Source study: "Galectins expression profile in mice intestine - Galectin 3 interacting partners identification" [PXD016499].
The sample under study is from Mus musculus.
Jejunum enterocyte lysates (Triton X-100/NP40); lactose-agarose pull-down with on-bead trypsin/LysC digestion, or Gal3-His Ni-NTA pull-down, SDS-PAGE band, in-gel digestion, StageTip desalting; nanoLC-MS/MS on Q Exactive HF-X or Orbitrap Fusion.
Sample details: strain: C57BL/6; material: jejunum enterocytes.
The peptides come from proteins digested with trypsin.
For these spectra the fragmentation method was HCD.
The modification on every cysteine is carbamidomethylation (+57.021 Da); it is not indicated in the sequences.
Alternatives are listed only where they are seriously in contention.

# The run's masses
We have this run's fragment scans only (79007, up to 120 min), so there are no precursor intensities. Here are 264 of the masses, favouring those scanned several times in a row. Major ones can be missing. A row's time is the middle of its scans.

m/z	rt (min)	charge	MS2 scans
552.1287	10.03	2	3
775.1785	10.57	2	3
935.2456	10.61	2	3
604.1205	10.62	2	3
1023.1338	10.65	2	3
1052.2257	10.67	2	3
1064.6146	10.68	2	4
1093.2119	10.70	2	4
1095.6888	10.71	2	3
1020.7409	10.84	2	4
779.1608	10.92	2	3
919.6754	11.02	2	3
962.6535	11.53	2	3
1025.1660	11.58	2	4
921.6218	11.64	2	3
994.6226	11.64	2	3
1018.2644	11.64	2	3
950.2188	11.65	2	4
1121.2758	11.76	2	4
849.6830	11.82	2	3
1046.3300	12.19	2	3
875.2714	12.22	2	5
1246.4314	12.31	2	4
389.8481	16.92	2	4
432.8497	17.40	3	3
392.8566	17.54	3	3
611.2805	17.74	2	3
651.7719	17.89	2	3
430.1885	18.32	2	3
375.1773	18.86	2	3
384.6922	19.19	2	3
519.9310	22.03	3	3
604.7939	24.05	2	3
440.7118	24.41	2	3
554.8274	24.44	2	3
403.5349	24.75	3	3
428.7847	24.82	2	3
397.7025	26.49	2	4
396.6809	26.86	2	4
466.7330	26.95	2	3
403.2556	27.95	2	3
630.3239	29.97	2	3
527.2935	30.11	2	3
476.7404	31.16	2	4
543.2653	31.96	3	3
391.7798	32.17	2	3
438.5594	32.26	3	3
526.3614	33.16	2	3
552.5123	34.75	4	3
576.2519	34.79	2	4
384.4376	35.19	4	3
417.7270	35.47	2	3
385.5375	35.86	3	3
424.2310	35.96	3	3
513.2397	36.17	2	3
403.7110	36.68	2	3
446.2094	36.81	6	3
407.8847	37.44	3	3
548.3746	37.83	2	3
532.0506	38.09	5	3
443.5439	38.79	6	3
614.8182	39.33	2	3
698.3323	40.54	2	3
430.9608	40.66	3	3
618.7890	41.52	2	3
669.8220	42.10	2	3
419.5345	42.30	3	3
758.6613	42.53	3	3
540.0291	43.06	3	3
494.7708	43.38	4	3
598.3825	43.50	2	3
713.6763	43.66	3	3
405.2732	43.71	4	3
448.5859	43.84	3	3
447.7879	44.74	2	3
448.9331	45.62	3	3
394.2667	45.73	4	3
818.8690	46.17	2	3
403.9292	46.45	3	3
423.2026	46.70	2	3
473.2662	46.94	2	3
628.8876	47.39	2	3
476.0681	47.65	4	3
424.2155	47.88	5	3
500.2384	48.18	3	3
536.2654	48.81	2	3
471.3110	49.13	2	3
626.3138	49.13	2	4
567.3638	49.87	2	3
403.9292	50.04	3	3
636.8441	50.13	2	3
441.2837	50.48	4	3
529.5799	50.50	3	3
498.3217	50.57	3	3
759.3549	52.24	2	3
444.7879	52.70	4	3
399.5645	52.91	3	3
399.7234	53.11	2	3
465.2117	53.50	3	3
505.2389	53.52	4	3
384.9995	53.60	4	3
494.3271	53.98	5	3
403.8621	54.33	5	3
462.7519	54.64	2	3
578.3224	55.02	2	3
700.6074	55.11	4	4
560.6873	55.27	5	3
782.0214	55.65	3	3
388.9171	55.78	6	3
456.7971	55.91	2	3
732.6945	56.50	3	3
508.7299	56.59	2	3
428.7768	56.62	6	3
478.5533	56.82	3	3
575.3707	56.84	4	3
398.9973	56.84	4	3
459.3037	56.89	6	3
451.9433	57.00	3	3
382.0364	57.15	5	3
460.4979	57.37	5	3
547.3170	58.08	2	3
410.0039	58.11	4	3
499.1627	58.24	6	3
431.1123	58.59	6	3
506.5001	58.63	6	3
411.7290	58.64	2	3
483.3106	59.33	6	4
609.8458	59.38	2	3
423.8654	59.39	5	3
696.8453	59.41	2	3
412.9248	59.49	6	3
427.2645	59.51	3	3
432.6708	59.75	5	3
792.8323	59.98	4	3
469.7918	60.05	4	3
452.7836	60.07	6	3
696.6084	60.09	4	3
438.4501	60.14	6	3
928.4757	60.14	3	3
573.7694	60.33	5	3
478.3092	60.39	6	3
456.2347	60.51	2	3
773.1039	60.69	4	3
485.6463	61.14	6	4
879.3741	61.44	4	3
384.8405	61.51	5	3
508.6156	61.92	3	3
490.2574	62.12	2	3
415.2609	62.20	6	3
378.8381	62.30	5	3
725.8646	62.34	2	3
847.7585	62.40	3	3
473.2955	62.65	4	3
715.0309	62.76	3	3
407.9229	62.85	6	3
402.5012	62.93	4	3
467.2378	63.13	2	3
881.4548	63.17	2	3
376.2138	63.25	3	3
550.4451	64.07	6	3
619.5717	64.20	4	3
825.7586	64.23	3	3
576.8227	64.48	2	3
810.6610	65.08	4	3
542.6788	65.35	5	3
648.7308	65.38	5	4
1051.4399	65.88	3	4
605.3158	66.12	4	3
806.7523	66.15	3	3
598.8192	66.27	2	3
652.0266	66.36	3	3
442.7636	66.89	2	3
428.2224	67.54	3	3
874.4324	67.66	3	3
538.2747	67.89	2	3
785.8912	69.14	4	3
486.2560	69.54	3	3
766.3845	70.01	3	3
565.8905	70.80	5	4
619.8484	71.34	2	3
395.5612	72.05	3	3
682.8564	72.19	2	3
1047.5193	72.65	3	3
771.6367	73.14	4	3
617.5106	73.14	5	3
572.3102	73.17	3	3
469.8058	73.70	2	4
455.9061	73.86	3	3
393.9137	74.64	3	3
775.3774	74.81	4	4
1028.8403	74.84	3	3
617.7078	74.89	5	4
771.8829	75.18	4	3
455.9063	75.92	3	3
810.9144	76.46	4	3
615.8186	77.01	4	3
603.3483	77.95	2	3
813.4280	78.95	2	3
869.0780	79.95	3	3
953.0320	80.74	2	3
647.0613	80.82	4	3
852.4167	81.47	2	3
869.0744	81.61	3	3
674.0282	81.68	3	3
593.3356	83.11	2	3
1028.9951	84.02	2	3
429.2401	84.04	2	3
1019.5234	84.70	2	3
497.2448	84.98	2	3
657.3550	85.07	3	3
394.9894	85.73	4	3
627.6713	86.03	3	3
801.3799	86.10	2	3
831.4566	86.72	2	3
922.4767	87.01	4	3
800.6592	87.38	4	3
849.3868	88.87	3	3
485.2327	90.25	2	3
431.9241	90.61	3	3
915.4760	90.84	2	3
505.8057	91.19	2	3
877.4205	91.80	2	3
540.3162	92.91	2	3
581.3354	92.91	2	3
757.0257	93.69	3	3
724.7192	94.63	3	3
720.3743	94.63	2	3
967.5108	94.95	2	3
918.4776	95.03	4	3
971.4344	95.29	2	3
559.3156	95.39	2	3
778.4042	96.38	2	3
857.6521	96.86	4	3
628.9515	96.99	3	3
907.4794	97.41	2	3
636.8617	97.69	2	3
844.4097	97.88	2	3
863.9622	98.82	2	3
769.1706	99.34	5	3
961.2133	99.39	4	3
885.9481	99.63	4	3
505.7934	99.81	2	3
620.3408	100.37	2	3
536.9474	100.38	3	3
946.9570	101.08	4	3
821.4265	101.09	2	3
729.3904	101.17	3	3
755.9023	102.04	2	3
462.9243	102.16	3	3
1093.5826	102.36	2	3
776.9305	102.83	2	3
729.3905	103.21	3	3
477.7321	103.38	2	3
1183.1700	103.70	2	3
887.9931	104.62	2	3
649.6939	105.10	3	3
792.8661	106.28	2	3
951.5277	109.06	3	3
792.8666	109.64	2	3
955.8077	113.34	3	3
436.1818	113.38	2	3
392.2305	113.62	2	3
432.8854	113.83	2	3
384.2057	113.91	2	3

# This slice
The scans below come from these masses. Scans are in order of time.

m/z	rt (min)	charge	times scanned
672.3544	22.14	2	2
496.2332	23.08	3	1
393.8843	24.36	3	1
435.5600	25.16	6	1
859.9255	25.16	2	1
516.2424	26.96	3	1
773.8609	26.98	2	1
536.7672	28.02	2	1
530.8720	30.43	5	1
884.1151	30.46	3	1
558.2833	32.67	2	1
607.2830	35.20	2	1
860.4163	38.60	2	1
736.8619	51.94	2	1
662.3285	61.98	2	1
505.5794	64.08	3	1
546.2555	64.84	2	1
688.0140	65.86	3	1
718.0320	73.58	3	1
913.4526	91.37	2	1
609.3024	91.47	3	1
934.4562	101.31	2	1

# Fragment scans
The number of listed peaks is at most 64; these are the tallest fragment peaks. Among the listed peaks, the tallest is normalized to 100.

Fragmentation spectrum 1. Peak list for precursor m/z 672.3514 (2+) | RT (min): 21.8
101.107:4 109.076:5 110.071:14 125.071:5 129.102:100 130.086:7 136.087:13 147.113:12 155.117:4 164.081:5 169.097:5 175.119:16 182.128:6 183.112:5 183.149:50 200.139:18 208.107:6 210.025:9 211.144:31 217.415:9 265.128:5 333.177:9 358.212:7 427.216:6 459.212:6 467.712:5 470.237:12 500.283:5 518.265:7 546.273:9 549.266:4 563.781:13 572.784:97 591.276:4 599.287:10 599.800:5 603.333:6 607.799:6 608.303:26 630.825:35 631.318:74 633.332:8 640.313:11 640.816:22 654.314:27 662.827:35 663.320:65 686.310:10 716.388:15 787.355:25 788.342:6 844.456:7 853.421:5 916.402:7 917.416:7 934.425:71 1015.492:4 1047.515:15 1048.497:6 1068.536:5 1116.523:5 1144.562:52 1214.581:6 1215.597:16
Likeliest peptide: KAPIFTSEHGEK
P(correct): 99%
Could also be: n/a
Annotated peaks:
- y_1, 147.11
- y_3, 333.18
- y_4, 470.24
- y_6, 686.31
- y_7, 787.36
- y_8, 934.43
- y_8^2, 467.71
- y_9, 1047.52
- y_10, 1144.56
- y_10^2, 572.78
- y_11, 1215.60
- y_11^2, 608.30
- b_2, 200.14
- b_10, 1068.54
- y_1-H2O, 129.10
- y_1-NH3, 130.09
- y_10-H2O^2, 563.78
- b_2-H2O, 182.13
- b_2-NH3, 183.11
- a_1, 101.11
- AP internal, 169.10
- PI-CO internal, 183.15
- PI internal, 211.14
- PIF internal, 358.21
- Imm-H, 110.07

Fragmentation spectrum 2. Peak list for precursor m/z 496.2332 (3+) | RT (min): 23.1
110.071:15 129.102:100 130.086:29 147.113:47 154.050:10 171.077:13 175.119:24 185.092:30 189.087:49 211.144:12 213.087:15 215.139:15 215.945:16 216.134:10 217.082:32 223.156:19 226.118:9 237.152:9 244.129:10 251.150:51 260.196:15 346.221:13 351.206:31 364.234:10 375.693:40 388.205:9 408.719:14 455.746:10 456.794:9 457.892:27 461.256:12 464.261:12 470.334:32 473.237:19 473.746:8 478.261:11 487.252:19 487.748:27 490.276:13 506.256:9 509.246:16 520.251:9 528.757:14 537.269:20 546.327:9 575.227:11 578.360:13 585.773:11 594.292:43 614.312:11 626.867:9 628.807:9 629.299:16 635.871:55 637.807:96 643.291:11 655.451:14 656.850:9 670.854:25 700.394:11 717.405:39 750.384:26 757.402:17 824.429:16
Likeliest peptide: DPSNQEDVEAARR
P(correct): 99%
Could also be: n/a
Annotated peaks:
- y_1, 175.12
- y_4^2, 237.15
- y_6^2, 351.21
- y_7^2, 408.72
- y_8^2, 473.24
- y_9^2, 537.27
- y_10^2, 594.29
- y_11^2, 637.81
- y_12^3, 457.89
- b_2, 213.09
- y_9-NH3^2, 528.76
- y_10-NH3^2, 585.77
- y_11-H2O^2, 628.81
- y_11-NH3^2, 629.30
- a_2, 185.09

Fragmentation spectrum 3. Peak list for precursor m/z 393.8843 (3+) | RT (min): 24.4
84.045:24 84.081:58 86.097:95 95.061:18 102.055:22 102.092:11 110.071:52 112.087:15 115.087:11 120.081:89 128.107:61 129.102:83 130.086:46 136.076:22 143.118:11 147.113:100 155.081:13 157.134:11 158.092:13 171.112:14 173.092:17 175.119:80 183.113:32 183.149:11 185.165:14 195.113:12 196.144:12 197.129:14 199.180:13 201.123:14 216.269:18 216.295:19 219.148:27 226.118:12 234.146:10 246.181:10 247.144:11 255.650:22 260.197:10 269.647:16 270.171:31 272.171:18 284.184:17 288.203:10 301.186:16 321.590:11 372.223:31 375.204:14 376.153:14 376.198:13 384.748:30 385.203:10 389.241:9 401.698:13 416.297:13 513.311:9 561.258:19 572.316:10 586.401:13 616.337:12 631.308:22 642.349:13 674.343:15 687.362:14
Likeliest peptide: RFPHEQPLR
P(correct): 98%
Could also be: n/a
Annotated peaks:
- y_1, 175.12
- y_2, 288.20
- y_4, 513.31
- y_5, 642.35
- b_4^2, 269.65
- y_1-NH3, 158.09
- Imm-E-H2O, 84.05
- Imm-L/I, 86.10
- Imm-E, 102.06
- Imm-H, 110.07
- Imm-R-NH3, 112.09
- Imm-F, 120.08

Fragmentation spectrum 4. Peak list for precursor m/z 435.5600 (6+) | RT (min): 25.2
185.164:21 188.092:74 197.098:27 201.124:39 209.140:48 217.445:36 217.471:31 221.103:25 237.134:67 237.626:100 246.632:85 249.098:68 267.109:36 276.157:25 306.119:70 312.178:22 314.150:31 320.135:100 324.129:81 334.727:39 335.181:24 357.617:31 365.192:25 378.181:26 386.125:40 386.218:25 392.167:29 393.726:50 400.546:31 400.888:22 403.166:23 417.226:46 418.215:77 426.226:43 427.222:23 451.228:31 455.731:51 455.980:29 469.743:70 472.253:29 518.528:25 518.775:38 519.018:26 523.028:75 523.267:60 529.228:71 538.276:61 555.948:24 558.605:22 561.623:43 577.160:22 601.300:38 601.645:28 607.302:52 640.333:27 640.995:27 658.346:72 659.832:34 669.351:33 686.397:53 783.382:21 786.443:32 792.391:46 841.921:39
Likeliest peptide: EHGPVGLVHVGAHTNTTDKPREEK
P(correct): 90%
Could also be: n/a
Annotated peaks:
- y_2, 276.16
- y_5, 658.35
- y_6, 786.44
- y_6^2, 393.73
- y_11^2, 659.83
- y_14^2, 792.39
- y_15^2, 841.92
- y_15^3, 561.62
- y_16^3, 607.30
- y_17^3, 640.33
- b_2, 267.11
- b_3, 324.13
- y_14-H2O^2, 783.38
- b_2-H2O, 249.10
- b_3-H2O, 306.12
- b_4-H2O, 403.17
- b_8-H2O^2, 386.22
- HVGA internal, 365.19

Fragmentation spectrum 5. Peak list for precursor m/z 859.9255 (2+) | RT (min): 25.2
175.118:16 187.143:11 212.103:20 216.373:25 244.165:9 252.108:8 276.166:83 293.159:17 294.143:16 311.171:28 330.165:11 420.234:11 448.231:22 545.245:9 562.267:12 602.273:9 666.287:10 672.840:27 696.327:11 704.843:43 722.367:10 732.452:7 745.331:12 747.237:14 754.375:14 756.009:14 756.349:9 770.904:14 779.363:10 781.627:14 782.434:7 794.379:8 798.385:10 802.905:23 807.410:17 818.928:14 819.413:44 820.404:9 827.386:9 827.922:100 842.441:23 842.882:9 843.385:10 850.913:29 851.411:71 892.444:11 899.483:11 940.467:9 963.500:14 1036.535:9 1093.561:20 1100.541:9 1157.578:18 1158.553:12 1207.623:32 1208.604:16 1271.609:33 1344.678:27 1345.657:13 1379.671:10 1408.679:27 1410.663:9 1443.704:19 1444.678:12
Likeliest peptide: NPVHNGHALLM[Oxidation]QDTR
P(correct): 99%
Could also be: n/a
Annotated peaks:
- y_1, 175.12
- y_2, 276.17
- y_5, 666.29
- y_6, 779.36
- y_7, 892.44
- y_8, 963.50
- y_9, 1100.54
- y_10, 1157.58
- y_11, 1271.61
- y_12, 1408.68
- y_12^2, 704.84
- y_13^2, 754.38
- y_14^2, 802.91
- b_2, 212.10
- b_3, 311.17
- b_4, 448.23
- b_5, 562.27
- b_7, 756.35
- b_8, 827.39
- b_9, 940.47
- b_13, 1443.70
- y_11-CH4SO, 1207.62
- y_12-CH4SO, 1344.68
- y_12-CH4SO^2, 672.84
- y_12-NH3^2, 696.33
- y_14-CH4SO^2, 770.90
- y_14-NH3^2, 794.38
- b_3-H2O, 293.16
- b_3-NH3, 294.14
- b_5-NH3, 545.25
- b_6-NH3, 602.27
- b_10-NH3, 1036.54
- b_13-CH4SO, 1379.67
- a_4, 420.23
- p-CH4SO^2, 827.92
- p-H2O^2, 850.91
- p-NH3^2, 851.41
- HN internal, 252.11

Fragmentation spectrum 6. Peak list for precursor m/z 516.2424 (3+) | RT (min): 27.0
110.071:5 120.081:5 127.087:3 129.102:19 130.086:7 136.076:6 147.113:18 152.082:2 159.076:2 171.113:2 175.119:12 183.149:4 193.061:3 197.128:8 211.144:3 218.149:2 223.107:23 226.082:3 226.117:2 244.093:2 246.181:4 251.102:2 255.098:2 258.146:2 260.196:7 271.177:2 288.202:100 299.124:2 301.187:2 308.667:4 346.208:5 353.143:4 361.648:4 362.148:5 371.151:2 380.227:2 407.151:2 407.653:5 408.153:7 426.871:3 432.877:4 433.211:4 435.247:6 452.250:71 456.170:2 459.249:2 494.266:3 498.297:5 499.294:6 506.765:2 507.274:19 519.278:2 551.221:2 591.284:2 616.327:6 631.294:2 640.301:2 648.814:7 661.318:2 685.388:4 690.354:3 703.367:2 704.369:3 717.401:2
Likeliest peptide: SYPQDDHTNLTQK
P(correct): 60%
Could also be: other (40%)
Annotated peaks:
- y_1, 147.11
- y_11^2, 648.81
- y_11^3, 432.88
- b_2, 251.10
- y_1-H2O, 129.10
- y_1-NH3, 130.09
- y_2-NH3, 258.15
- y_10-H2O^2, 591.28
- y_11-NH3^2, 640.30
- a_2, 223.11
- Imm-H, 110.07
- Imm-Y, 136.08
- y_11^3+i, 433.21

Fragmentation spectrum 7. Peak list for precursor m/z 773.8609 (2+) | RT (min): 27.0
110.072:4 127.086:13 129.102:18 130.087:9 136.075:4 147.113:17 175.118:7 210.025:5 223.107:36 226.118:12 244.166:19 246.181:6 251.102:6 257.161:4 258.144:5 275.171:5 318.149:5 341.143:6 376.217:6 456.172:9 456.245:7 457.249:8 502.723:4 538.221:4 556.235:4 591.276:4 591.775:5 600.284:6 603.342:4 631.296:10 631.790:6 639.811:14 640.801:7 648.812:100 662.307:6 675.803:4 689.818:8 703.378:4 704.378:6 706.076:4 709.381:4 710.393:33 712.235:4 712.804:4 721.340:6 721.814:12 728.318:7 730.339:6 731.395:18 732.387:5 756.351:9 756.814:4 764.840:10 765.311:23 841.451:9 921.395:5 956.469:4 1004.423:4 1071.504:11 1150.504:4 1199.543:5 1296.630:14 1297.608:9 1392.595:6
Likeliest peptide: SYPQDDHTNLTQK
P(correct): 99%
Could also be: n/a
Annotated peaks:
- y_1, 147.11
- y_2, 275.17
- y_3, 376.22
- y_5, 603.34
- y_7, 841.45
- y_8, 956.47
- y_9, 1071.50
- y_10^2, 600.28
- y_11, 1296.63
- y_11^2, 648.81
- y_12^2, 730.34
- b_2, 251.10
- y_1-H2O, 129.10
- y_1-NH3, 130.09
- y_2-H2O, 257.16
- y_2-NH3, 258.14
- y_10-H2O^2, 591.28
- y_10-NH3^2, 591.78
- y_11-H2O^2, 639.81
- y_12-H2O^2, 721.34
- a_2, 223.11
- PQ internal, 226.12
- PQD internal, 341.14
- PQDD internal, 456.17
- Imm-H, 110.07
- Imm-Y, 136.08

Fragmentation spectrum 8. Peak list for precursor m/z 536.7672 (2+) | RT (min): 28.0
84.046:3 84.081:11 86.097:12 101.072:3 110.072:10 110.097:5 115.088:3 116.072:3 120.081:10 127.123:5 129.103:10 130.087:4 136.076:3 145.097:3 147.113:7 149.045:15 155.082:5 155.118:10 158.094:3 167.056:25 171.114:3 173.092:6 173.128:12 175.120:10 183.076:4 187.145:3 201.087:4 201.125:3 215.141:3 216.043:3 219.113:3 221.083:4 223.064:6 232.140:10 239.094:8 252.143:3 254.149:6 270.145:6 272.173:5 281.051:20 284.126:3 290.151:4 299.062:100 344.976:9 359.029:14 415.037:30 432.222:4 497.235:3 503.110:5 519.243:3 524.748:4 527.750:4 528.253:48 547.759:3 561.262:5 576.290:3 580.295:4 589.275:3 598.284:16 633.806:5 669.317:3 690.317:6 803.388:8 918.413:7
Likeliest peptide: [Delta:H(2)C(2)]-KDLEEAEGR
P(correct): 60%
Could also be: other (40%)
Annotated peaks:
- y_1, 175.12
- y_2, 232.14
- y_4, 432.22
- y_5, 561.26
- y_7, 803.39
- y_8, 918.41
- b_1, 155.12
- b_2, 270.15
- y_1-NH3, 158.09
- a_1, 127.12
- p-NH3^2, 528.25
- Imm-E-H2O, 84.05
- Imm-K-NH3, 84.08
- Imm-L/I, 86.10

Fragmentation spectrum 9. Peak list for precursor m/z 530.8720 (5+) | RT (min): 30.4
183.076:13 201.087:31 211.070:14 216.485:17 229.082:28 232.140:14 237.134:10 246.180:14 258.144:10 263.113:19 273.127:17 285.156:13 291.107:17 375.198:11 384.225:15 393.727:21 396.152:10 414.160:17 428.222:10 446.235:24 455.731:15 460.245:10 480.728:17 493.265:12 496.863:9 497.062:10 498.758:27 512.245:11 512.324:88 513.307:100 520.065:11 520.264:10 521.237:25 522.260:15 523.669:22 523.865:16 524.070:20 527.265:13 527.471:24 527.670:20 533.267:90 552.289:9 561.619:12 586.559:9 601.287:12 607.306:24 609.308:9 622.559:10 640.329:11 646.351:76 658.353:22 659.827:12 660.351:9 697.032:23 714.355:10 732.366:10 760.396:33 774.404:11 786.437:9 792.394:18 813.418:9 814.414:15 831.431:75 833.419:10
Likeliest peptide: [Acetyl]-EHGPVGLVHVGAHTNTTDKPREEK
P(correct): 25%
Could also be: other (75%)
Annotated peaks:
- y_5, 658.35
- y_6, 786.44
- y_6^2, 393.73
- y_9^2, 552.29
- y_10^2, 609.31
- y_11^2, 659.83
- y_14^2, 792.39
- y_15^3, 561.62
- y_16^3, 607.31
- y_17^3, 640.33
- y_19^3, 697.03
- b_7, 732.37
- b_8, 831.43
- y_2-H2O, 258.14
- y_15-NH3^2, 833.42
- b_2-H2O, 291.11
- b_7-H2O, 714.36
- b_8-H2O, 813.42
- p-H2O^5, 527.27
- p-NH3^5, 527.47
- PREE internal, 512.25
- p-NH3^5+i, 527.67

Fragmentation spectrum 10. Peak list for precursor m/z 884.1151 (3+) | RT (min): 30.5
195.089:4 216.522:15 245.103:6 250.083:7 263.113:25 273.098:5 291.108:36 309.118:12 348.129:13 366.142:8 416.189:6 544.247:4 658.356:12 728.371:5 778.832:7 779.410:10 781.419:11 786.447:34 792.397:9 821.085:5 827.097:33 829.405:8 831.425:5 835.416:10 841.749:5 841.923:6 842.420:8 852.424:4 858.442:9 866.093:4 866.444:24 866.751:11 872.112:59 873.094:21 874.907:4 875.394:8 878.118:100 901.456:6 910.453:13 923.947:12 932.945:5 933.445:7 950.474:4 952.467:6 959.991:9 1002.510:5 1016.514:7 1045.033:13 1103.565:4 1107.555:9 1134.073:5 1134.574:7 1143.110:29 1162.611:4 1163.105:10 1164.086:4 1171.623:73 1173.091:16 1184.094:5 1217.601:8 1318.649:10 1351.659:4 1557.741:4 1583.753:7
Relative to scan 4, this peptide measures about 42.01 Da heavier. The peaks in common include scan 4's y_5, y_6, y_14^2 and y_15^2. Shifted by that mass: that scan's b_2 to 309.12, b_3 to 366.14.
Likeliest peptide: [Acetyl]-EHGPVGLVHVGAHTNTTDKPREEK
P(correct): 70%
Could also be: other (30%)
Annotated peaks:
- y_5, 658.36
- y_6, 786.45
- y_7, 901.46
- y_8, 1002.51
- y_9, 1103.57
- y_10, 1217.60
- y_11, 1318.65
- y_12^2, 728.37
- y_14, 1583.75
- y_14^2, 792.40
- y_15^2, 841.92
- y_16^2, 910.45
- y_17^2, 959.99
- y_18^2, 1016.51
- y_19^2, 1045.03
- y_21^2, 1143.11
- y_22^2, 1171.62
- y_23^3, 827.10
- b_2, 309.12
- b_3, 366.14
- b_8, 831.43
- b_18^2, 932.95
- y_21-NH3^2, 1134.57
- y_22-H2O^2, 1162.61
- y_22-NH3^2, 1163.11
- b_2-H2O, 291.11
- b_3-H2O, 348.13
- b_5-H2O, 544.25
- b_9-H2O, 950.47
- b_17-H2O^2, 866.44
- b_18-H2O^2, 923.95
- p-H2O^3, 878.12
- HG internal, 195.09
- y_15^2+i, 842.42
- b_18^2+i, 933.45

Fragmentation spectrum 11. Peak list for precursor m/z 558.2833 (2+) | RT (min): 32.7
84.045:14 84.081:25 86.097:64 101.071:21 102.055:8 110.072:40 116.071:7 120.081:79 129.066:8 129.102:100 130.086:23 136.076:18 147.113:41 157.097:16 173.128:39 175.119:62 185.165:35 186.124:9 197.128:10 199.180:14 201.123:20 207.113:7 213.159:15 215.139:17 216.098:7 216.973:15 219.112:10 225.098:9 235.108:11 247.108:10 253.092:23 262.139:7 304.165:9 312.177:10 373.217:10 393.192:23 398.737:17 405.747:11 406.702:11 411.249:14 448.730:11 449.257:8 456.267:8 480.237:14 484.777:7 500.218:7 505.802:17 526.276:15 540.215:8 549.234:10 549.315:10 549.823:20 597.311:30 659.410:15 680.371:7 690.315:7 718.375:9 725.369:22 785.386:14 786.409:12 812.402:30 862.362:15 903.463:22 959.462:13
Likeliest peptide: GVFSQADVHR
P(correct): 99%
Could also be: n/a
Annotated peaks:
- y_1, 175.12
- y_2, 312.18
- y_3, 411.25
- y_4, 526.28
- y_5, 597.31
- y_6, 725.37
- y_7, 812.40
- y_7^2, 406.70
- y_8, 959.46
- y_8^2, 480.24
- b_2, 157.10
- b_3, 304.17
- a_2, 129.10
- Imm-Q-NH3, 84.05
- Imm-Q, 101.07
- Imm-H, 110.07
- Imm-F, 120.08

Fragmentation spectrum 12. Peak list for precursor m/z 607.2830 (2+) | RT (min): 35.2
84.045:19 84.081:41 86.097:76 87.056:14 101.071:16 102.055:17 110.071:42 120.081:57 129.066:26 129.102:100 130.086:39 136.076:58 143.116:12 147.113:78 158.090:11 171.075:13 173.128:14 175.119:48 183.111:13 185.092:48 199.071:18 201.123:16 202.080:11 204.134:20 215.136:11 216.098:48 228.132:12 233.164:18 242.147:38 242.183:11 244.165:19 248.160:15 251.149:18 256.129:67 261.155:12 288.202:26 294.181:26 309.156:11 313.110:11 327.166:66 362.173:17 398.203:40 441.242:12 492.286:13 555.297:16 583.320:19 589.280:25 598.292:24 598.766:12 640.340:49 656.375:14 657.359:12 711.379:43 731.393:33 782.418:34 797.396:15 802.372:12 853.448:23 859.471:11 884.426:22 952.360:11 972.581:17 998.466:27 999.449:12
Likeliest peptide: TNNSNQNFFK
P(correct): 99%
Could also be: n/a
Annotated peaks:
- y_1, 147.11
- y_2, 294.18
- y_4, 555.30
- y_6, 797.40
- y_7, 884.43
- y_8, 998.47
- b_2, 216.10
- y_1-H2O, 129.10
- y_1-NH3, 130.09
- b_2-NH3, 199.07
- b_3-NH3, 313.11
- p-NH3^2, 598.77
- Imm-Q-NH3, 84.05
- Imm-K-NH3, 84.08
- Imm-N, 87.06
- Imm-Q, 101.07
- Imm-F, 120.08

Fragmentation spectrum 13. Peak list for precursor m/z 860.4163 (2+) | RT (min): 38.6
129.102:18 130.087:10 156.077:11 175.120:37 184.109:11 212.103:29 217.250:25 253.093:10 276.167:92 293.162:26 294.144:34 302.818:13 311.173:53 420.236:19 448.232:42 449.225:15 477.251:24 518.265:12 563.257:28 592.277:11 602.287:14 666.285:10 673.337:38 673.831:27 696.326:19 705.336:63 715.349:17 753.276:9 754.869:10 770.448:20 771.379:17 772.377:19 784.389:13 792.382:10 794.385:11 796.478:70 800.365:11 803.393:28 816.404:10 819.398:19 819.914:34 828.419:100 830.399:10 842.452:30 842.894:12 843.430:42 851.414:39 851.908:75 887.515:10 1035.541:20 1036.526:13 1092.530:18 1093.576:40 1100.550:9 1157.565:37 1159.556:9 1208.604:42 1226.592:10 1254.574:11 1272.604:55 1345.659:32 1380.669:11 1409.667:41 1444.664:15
Against scan 5, this peptide measures about 0.98 Da heavier. The peaks in common include that scan's b_2, b_3, b_4, y_1, y_2, y_5, y_9 and y_10. Moved by the same mass, divided by the ion's charge: that scan's b_5 to 563.26, b_13 to 1444.66, y_11 to 1272.60, y_12 to 1409.67, y_12^2 to 705.34.
Likeliest peptide: NPVHN[Deamidated]GHALLM[Oxidation]QDTR
P(correct): 99%
Could also be: n/a
Annotated peaks:
- y_1, 175.12
- y_2, 276.17
- y_5, 666.29
- y_9, 1100.55
- y_10, 1157.57
- y_11, 1272.60
- y_12, 1409.67
- y_12^2, 705.34
- y_13^2, 754.87
- y_14^2, 803.39
- b_2, 212.10
- b_3, 311.17
- b_4, 448.23
- b_5, 563.26
- b_13, 1444.66
- y_5-CH4SO, 602.29
- y_10-CH4SO, 1093.58
- y_11-CH4SO, 1208.60
- y_11-H2O, 1254.57
- y_12-CH4SO, 1345.66
- y_12-CH4SO^2, 673.34
- y_12-H2O^2, 696.33
- y_14-H2O^2, 794.39
- b_3-H2O, 293.16
- b_3-NH3, 294.14
- b_10-H2O, 1036.53
- b_13-CH4SO, 1380.67
- a_2, 184.11
- a_4, 420.24
- p-CH4SO^2, 828.42
- p-H2O^2, 851.41
- p-NH3^2, 851.91
- HN[Deamidated] internal, 253.09

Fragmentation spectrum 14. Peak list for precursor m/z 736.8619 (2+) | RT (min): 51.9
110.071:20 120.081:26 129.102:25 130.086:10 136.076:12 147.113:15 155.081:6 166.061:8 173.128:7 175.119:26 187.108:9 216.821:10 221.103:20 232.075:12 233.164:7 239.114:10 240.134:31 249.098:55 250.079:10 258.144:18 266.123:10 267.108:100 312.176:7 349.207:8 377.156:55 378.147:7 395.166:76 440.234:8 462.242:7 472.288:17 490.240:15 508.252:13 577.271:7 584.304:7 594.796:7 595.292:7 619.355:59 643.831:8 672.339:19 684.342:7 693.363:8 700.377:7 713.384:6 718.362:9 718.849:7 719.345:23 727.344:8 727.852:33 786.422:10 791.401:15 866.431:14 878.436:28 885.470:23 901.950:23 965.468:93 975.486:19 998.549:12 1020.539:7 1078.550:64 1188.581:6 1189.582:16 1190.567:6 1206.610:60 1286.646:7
Likeliest peptide: EHQISSGDFPSLR
P(correct): 99%
Could also be: n/a
Annotated peaks:
- y_1, 175.12
- y_4, 472.29
- y_5, 619.36
- y_7, 791.40
- y_8, 878.44
- y_9, 965.47
- y_10, 1078.55
- y_11, 1206.61
- y_12^2, 672.34
- b_2, 267.11
- b_3, 395.17
- b_4, 508.25
- y_11-NH3, 1189.58
- b_2-H2O, 249.10
- b_3-H2O, 377.16
- b_4-H2O, 490.24
- b_5-H2O, 577.27
- a_2, 239.11
- p-H2O^2, 727.85
- HQ internal, 266.12
- Imm-H, 110.07
- Imm-F, 120.08

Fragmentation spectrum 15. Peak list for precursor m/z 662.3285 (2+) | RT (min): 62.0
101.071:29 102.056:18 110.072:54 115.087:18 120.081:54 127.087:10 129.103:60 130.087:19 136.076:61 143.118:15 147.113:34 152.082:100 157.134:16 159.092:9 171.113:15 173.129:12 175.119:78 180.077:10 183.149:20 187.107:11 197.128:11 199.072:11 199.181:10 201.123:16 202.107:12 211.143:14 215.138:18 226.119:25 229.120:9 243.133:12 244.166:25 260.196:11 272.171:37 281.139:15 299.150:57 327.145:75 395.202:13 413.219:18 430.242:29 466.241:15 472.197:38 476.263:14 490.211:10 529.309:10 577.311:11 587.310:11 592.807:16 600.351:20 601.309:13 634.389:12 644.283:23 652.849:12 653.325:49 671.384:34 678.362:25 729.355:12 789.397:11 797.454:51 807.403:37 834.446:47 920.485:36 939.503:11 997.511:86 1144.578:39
Likeliest peptide: [Acetyl]-HFYYAAVPSAR
P(correct): 85%
Could also be: other (15%)
Annotated peaks:
- y_1, 175.12
- y_4, 430.24
- y_5, 529.31
- y_6, 600.35
- y_7, 671.38
- y_8, 834.45
- y_9, 997.51
- y_10, 1144.58
- b_1, 180.08
- b_2, 327.15
- b_3, 490.21
- y_4-NH3, 413.22
- b_3-H2O, 472.20
- a_1, 152.08
- a_2, 299.15
- p-H2O^2, 653.33
- AV-CO internal, 143.12
- AV internal, 171.11
- VP internal, 197.13
- Imm-H, 110.07
- Imm-F, 120.08
- Imm-Y, 136.08

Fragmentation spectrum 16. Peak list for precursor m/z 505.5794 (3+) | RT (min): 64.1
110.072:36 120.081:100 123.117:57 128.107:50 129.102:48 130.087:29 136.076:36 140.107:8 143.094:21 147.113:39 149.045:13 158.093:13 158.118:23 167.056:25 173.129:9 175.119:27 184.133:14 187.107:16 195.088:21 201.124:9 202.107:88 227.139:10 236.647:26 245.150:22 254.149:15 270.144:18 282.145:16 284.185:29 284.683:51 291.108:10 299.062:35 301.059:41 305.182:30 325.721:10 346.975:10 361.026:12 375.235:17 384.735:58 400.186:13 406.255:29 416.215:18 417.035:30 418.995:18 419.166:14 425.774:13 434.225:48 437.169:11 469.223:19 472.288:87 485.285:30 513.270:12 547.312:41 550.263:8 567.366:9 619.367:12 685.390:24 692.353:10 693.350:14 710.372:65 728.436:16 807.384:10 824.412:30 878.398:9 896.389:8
Relative to scan 14, the neutral mass is about 42.01 Da heavier. The peaks in common include that scan's y_1 and y_4. Moved by the same mass: scan 14's b_4 to 550.26.
Likeliest peptide: [Acetyl]-EHQISSGDFPSLR
P(correct): 70%
Could also be: other (30%)
Annotated peaks:
- y_1, 175.12
- y_3, 375.24
- y_4, 472.29
- y_4^2, 236.65
- b_4, 550.26
- y_1-NH3, 158.09
- b_2-H2O, 291.11
- b_3-H2O, 419.17
- QISS internal, 416.22
- Imm-H, 110.07
- Imm-F, 120.08

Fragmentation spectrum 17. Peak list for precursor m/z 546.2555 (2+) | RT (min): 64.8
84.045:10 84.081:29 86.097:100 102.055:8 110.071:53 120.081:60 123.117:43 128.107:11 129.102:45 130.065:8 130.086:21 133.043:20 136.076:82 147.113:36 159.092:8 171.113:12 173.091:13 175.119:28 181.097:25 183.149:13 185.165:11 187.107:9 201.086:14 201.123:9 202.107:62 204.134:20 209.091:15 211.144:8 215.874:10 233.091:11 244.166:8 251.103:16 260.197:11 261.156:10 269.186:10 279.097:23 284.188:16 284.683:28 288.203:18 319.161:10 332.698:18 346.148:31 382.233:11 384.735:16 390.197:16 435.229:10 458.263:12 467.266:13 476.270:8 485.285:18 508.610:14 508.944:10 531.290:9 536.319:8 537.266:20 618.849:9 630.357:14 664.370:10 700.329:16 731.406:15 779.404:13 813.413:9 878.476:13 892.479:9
Likeliest peptide: YDIYFADGK
P(correct): 99%
Could also be: n/a
Annotated peaks:
- y_1, 147.11
- y_2, 204.13
- y_3, 319.16
- y_4, 390.20
- y_5, 537.27
- y_6, 700.33
- y_7, 813.41
- b_2, 279.10
- y_1-H2O, 129.10
- y_1-NH3, 130.09
- y_2-NH3, 187.11
- a_2, 251.10
- Imm-K-NH3, 84.08
- Imm-L/I, 86.10
- Imm-F, 120.08
- Imm-Y, 136.08

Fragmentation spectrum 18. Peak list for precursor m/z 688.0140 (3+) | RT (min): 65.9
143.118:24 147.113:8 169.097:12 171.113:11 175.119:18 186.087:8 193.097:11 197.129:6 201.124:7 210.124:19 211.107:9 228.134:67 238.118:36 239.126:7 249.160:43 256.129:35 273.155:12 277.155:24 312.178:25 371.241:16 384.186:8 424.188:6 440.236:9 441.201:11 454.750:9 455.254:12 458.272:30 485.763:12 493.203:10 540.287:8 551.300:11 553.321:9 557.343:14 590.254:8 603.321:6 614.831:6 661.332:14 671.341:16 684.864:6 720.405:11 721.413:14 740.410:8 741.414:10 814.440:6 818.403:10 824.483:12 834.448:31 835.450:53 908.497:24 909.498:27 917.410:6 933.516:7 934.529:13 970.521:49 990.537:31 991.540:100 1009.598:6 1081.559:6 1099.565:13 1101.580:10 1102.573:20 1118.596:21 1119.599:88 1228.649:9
Likeliest peptide: SWDWRNVQGVNYVSPVR
P(correct): 99%
Could also be: n/a
Annotated peaks:
- y_1, 175.12
- y_3, 371.24
- y_4, 458.27
- y_5, 557.34
- y_6, 720.41
- y_7, 834.45
- y_8, 933.52
- y_9, 990.54
- y_10, 1118.60

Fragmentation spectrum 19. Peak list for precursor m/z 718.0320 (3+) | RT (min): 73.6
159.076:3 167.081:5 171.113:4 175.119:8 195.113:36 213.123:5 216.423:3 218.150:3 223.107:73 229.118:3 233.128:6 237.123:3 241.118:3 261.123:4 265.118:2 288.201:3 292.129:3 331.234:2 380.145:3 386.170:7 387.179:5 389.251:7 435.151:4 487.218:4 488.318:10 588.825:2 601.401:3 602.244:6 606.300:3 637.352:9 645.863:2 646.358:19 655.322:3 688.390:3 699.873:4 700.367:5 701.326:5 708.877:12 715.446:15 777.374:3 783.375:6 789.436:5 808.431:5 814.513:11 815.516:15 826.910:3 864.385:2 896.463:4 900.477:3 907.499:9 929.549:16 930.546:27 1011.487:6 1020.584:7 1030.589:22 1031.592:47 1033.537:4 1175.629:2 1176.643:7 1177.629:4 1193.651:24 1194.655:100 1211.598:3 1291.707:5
Likeliest peptide: SALDLVEVNPHLATSEEEAK
P(correct): 55%
Could also be: other (45%)
Annotated peaks:
- y_2, 218.15
- y_8, 864.39
- y_11, 1211.60
- y_11^2, 606.30
- y_14^2, 777.37
- y_15^2, 826.91
- b_2, 159.08

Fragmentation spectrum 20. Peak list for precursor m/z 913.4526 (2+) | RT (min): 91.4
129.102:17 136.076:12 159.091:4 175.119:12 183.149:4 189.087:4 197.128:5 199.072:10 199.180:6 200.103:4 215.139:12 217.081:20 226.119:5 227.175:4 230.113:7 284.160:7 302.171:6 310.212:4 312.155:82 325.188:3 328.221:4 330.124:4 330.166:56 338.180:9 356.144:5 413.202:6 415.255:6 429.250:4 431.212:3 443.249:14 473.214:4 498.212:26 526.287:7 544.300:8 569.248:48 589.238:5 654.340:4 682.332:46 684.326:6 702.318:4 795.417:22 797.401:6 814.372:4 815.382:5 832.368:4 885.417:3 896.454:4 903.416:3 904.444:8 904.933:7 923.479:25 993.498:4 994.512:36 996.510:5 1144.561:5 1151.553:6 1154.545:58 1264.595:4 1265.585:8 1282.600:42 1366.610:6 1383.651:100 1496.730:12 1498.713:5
Likeliest peptide: DTLITQCAQILACYR
P(correct): 99%
Could also be: n/a
Annotated peaks:
- y_1, 175.12
- y_2, 338.18
- y_3, 498.21
- y_4, 569.25
- y_5, 682.33
- y_6, 795.42
- y_7, 923.48
- y_8, 994.51
- y_9, 1154.55
- y_10, 1282.60
- y_11, 1383.65
- y_12, 1496.73
- b_2, 217.08
- b_3, 330.17
- b_4, 443.25
- b_5, 544.30
- b_8, 903.42
- b_10, 1144.56
- y_10-NH3, 1265.59
- y_11-NH3, 1366.61
- b_2-H2O, 199.07
- b_3-H2O, 312.16
- b_5-H2O, 526.29
- b_6-H2O, 654.34
- b_7-H2O, 814.37
- b_8-H2O, 885.42
- a_2, 189.09
- a_3, 302.17
- a_4, 415.26
- p-H2O^2, 904.44
- p-NH3^2, 904.93
- TL-H2O internal, 197.13
- LI-CO internal, 199.18
- AQ internal, 200.10
- TL internal, 215.14
- LI internal, 227.18
- TQ internal, 230.11
- TLI-H2O internal, 310.21
- TLI internal, 328.22
- CAQI internal, 473.21
- Imm-Y, 136.08

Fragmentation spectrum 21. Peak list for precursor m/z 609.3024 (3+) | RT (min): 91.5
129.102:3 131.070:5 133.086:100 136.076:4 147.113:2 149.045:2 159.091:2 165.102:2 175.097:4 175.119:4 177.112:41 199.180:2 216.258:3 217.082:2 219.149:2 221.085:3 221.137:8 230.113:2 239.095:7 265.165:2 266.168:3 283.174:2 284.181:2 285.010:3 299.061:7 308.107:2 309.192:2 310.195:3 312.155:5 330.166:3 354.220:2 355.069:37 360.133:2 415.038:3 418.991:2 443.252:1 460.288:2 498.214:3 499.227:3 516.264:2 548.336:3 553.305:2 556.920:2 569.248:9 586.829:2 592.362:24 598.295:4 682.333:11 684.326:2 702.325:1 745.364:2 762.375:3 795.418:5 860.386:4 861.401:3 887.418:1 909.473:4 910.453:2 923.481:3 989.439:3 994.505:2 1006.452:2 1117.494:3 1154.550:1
The same neutral mass as scan 20, in a different charge state and at about the same time. The peaks in common include that scan's y_1, y_3, y_4, y_5, y_6, y_7, y_8 and y_9.
Likeliest peptide: DTLITQCAQILACYR
P(correct): 90%
Could also be: n/a
Annotated peaks:
- y_1, 175.12
- y_3, 498.21
- y_4, 569.25
- y_5, 682.33
- y_6, 795.42
- y_7, 923.48
- y_8, 994.51
- y_9, 1154.55
- b_2, 217.08
- b_3, 330.17
- b_4, 443.25
- b_3-H2O, 312.16
- Imm-Y, 136.08

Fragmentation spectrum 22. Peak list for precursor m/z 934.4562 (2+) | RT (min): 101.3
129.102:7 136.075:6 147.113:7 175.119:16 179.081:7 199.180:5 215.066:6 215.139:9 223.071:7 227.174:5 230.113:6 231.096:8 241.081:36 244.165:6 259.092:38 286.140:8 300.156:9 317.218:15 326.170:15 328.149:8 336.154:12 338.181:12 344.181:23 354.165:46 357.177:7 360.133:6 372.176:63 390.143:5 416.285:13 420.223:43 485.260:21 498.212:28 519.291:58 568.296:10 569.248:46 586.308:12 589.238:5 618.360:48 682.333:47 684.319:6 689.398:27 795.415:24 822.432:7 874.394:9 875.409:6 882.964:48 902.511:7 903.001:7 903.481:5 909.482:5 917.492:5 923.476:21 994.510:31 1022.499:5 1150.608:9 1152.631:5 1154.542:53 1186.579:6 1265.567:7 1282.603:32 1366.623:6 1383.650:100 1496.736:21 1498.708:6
Compared with scan 20, this peptide measures about 42.01 Da heavier. The peaks in common include that scan's y_5, y_6, y_7, y_8, y_9, y_10, y_11 and y_12. Shifted by that mass: that scan's b_2 to 259.09, b_3 to 372.18, b_4 to 485.26, b_5 to 586.31, b_10 to 1186.58.
Likeliest peptide: [Acetyl]-DTLITQCAQILACYR
P(correct): 85%
Could also be: other (15%)
Annotated peaks:
- y_1, 175.12
- y_2, 338.18
- y_3, 498.21
- y_4, 569.25
- y_5, 682.33
- y_6, 795.42
- y_7, 923.48
- y_8, 994.51
- y_9, 1154.54
- y_10, 1282.60
- y_11, 1383.65
- y_12, 1496.74
- b_2, 259.09
- b_3, 372.18
- b_4, 485.26
- b_5, 586.31
- b_7, 874.39
- b_10, 1186.58
- y_10-NH3, 1265.57
- y_11-NH3, 1366.62
- b_2-H2O, 241.08
- b_3-H2O, 354.17
- b_5-H2O, 568.30
- a_2, 231.10
- a_3, 344.18
- LI-CO internal, 199.18
- TL internal, 215.14
- LI internal, 227.17
- TQ internal, 230.11
- QCA internal, 360.13
- TQC internal, 390.14
- Imm-Y, 136.08

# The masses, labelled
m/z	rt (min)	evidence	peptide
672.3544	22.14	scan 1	KAPIFTSEHGEK
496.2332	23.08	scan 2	DPSNQEDVEAARR
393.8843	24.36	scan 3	RFPHEQPLR
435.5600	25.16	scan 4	EHGPVGLVHVGAHTNTTDKPREEK
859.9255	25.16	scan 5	NPVHNGHALLM[Oxidation]QDTR
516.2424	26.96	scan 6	SYPQDDHTNLTQK (uncertain)
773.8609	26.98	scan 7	SYPQDDHTNLTQK
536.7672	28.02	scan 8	[Delta:H(2)C(2)]-KDLEEAEGR (uncertain)
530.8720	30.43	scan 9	[Acetyl]-EHGPVGLVHVGAHTNTTDKPREEK (only a guess)
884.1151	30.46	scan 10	[Acetyl]-EHGPVGLVHVGAHTNTTDKPREEK (uncertain)
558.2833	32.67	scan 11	GVFSQADVHR
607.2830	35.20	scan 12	TNNSNQNFFK
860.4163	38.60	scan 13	NPVHN[Deamidated]GHALLM[Oxidation]QDTR
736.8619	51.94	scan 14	EHQISSGDFPSLR
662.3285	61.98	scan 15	[Acetyl]-HFYYAAVPSAR
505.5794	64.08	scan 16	[Acetyl]-EHQISSGDFPSLR (uncertain)
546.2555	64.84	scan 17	YDIYFADGK
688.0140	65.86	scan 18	SWDWRNVQGVNYVSPVR
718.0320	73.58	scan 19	SALDLVEVNPHLATSEEEAK (uncertain)
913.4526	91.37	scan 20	DTLITQCAQILACYR
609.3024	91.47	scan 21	DTLITQCAQILACYR
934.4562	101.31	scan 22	[Acetyl]-DTLITQCAQILACYR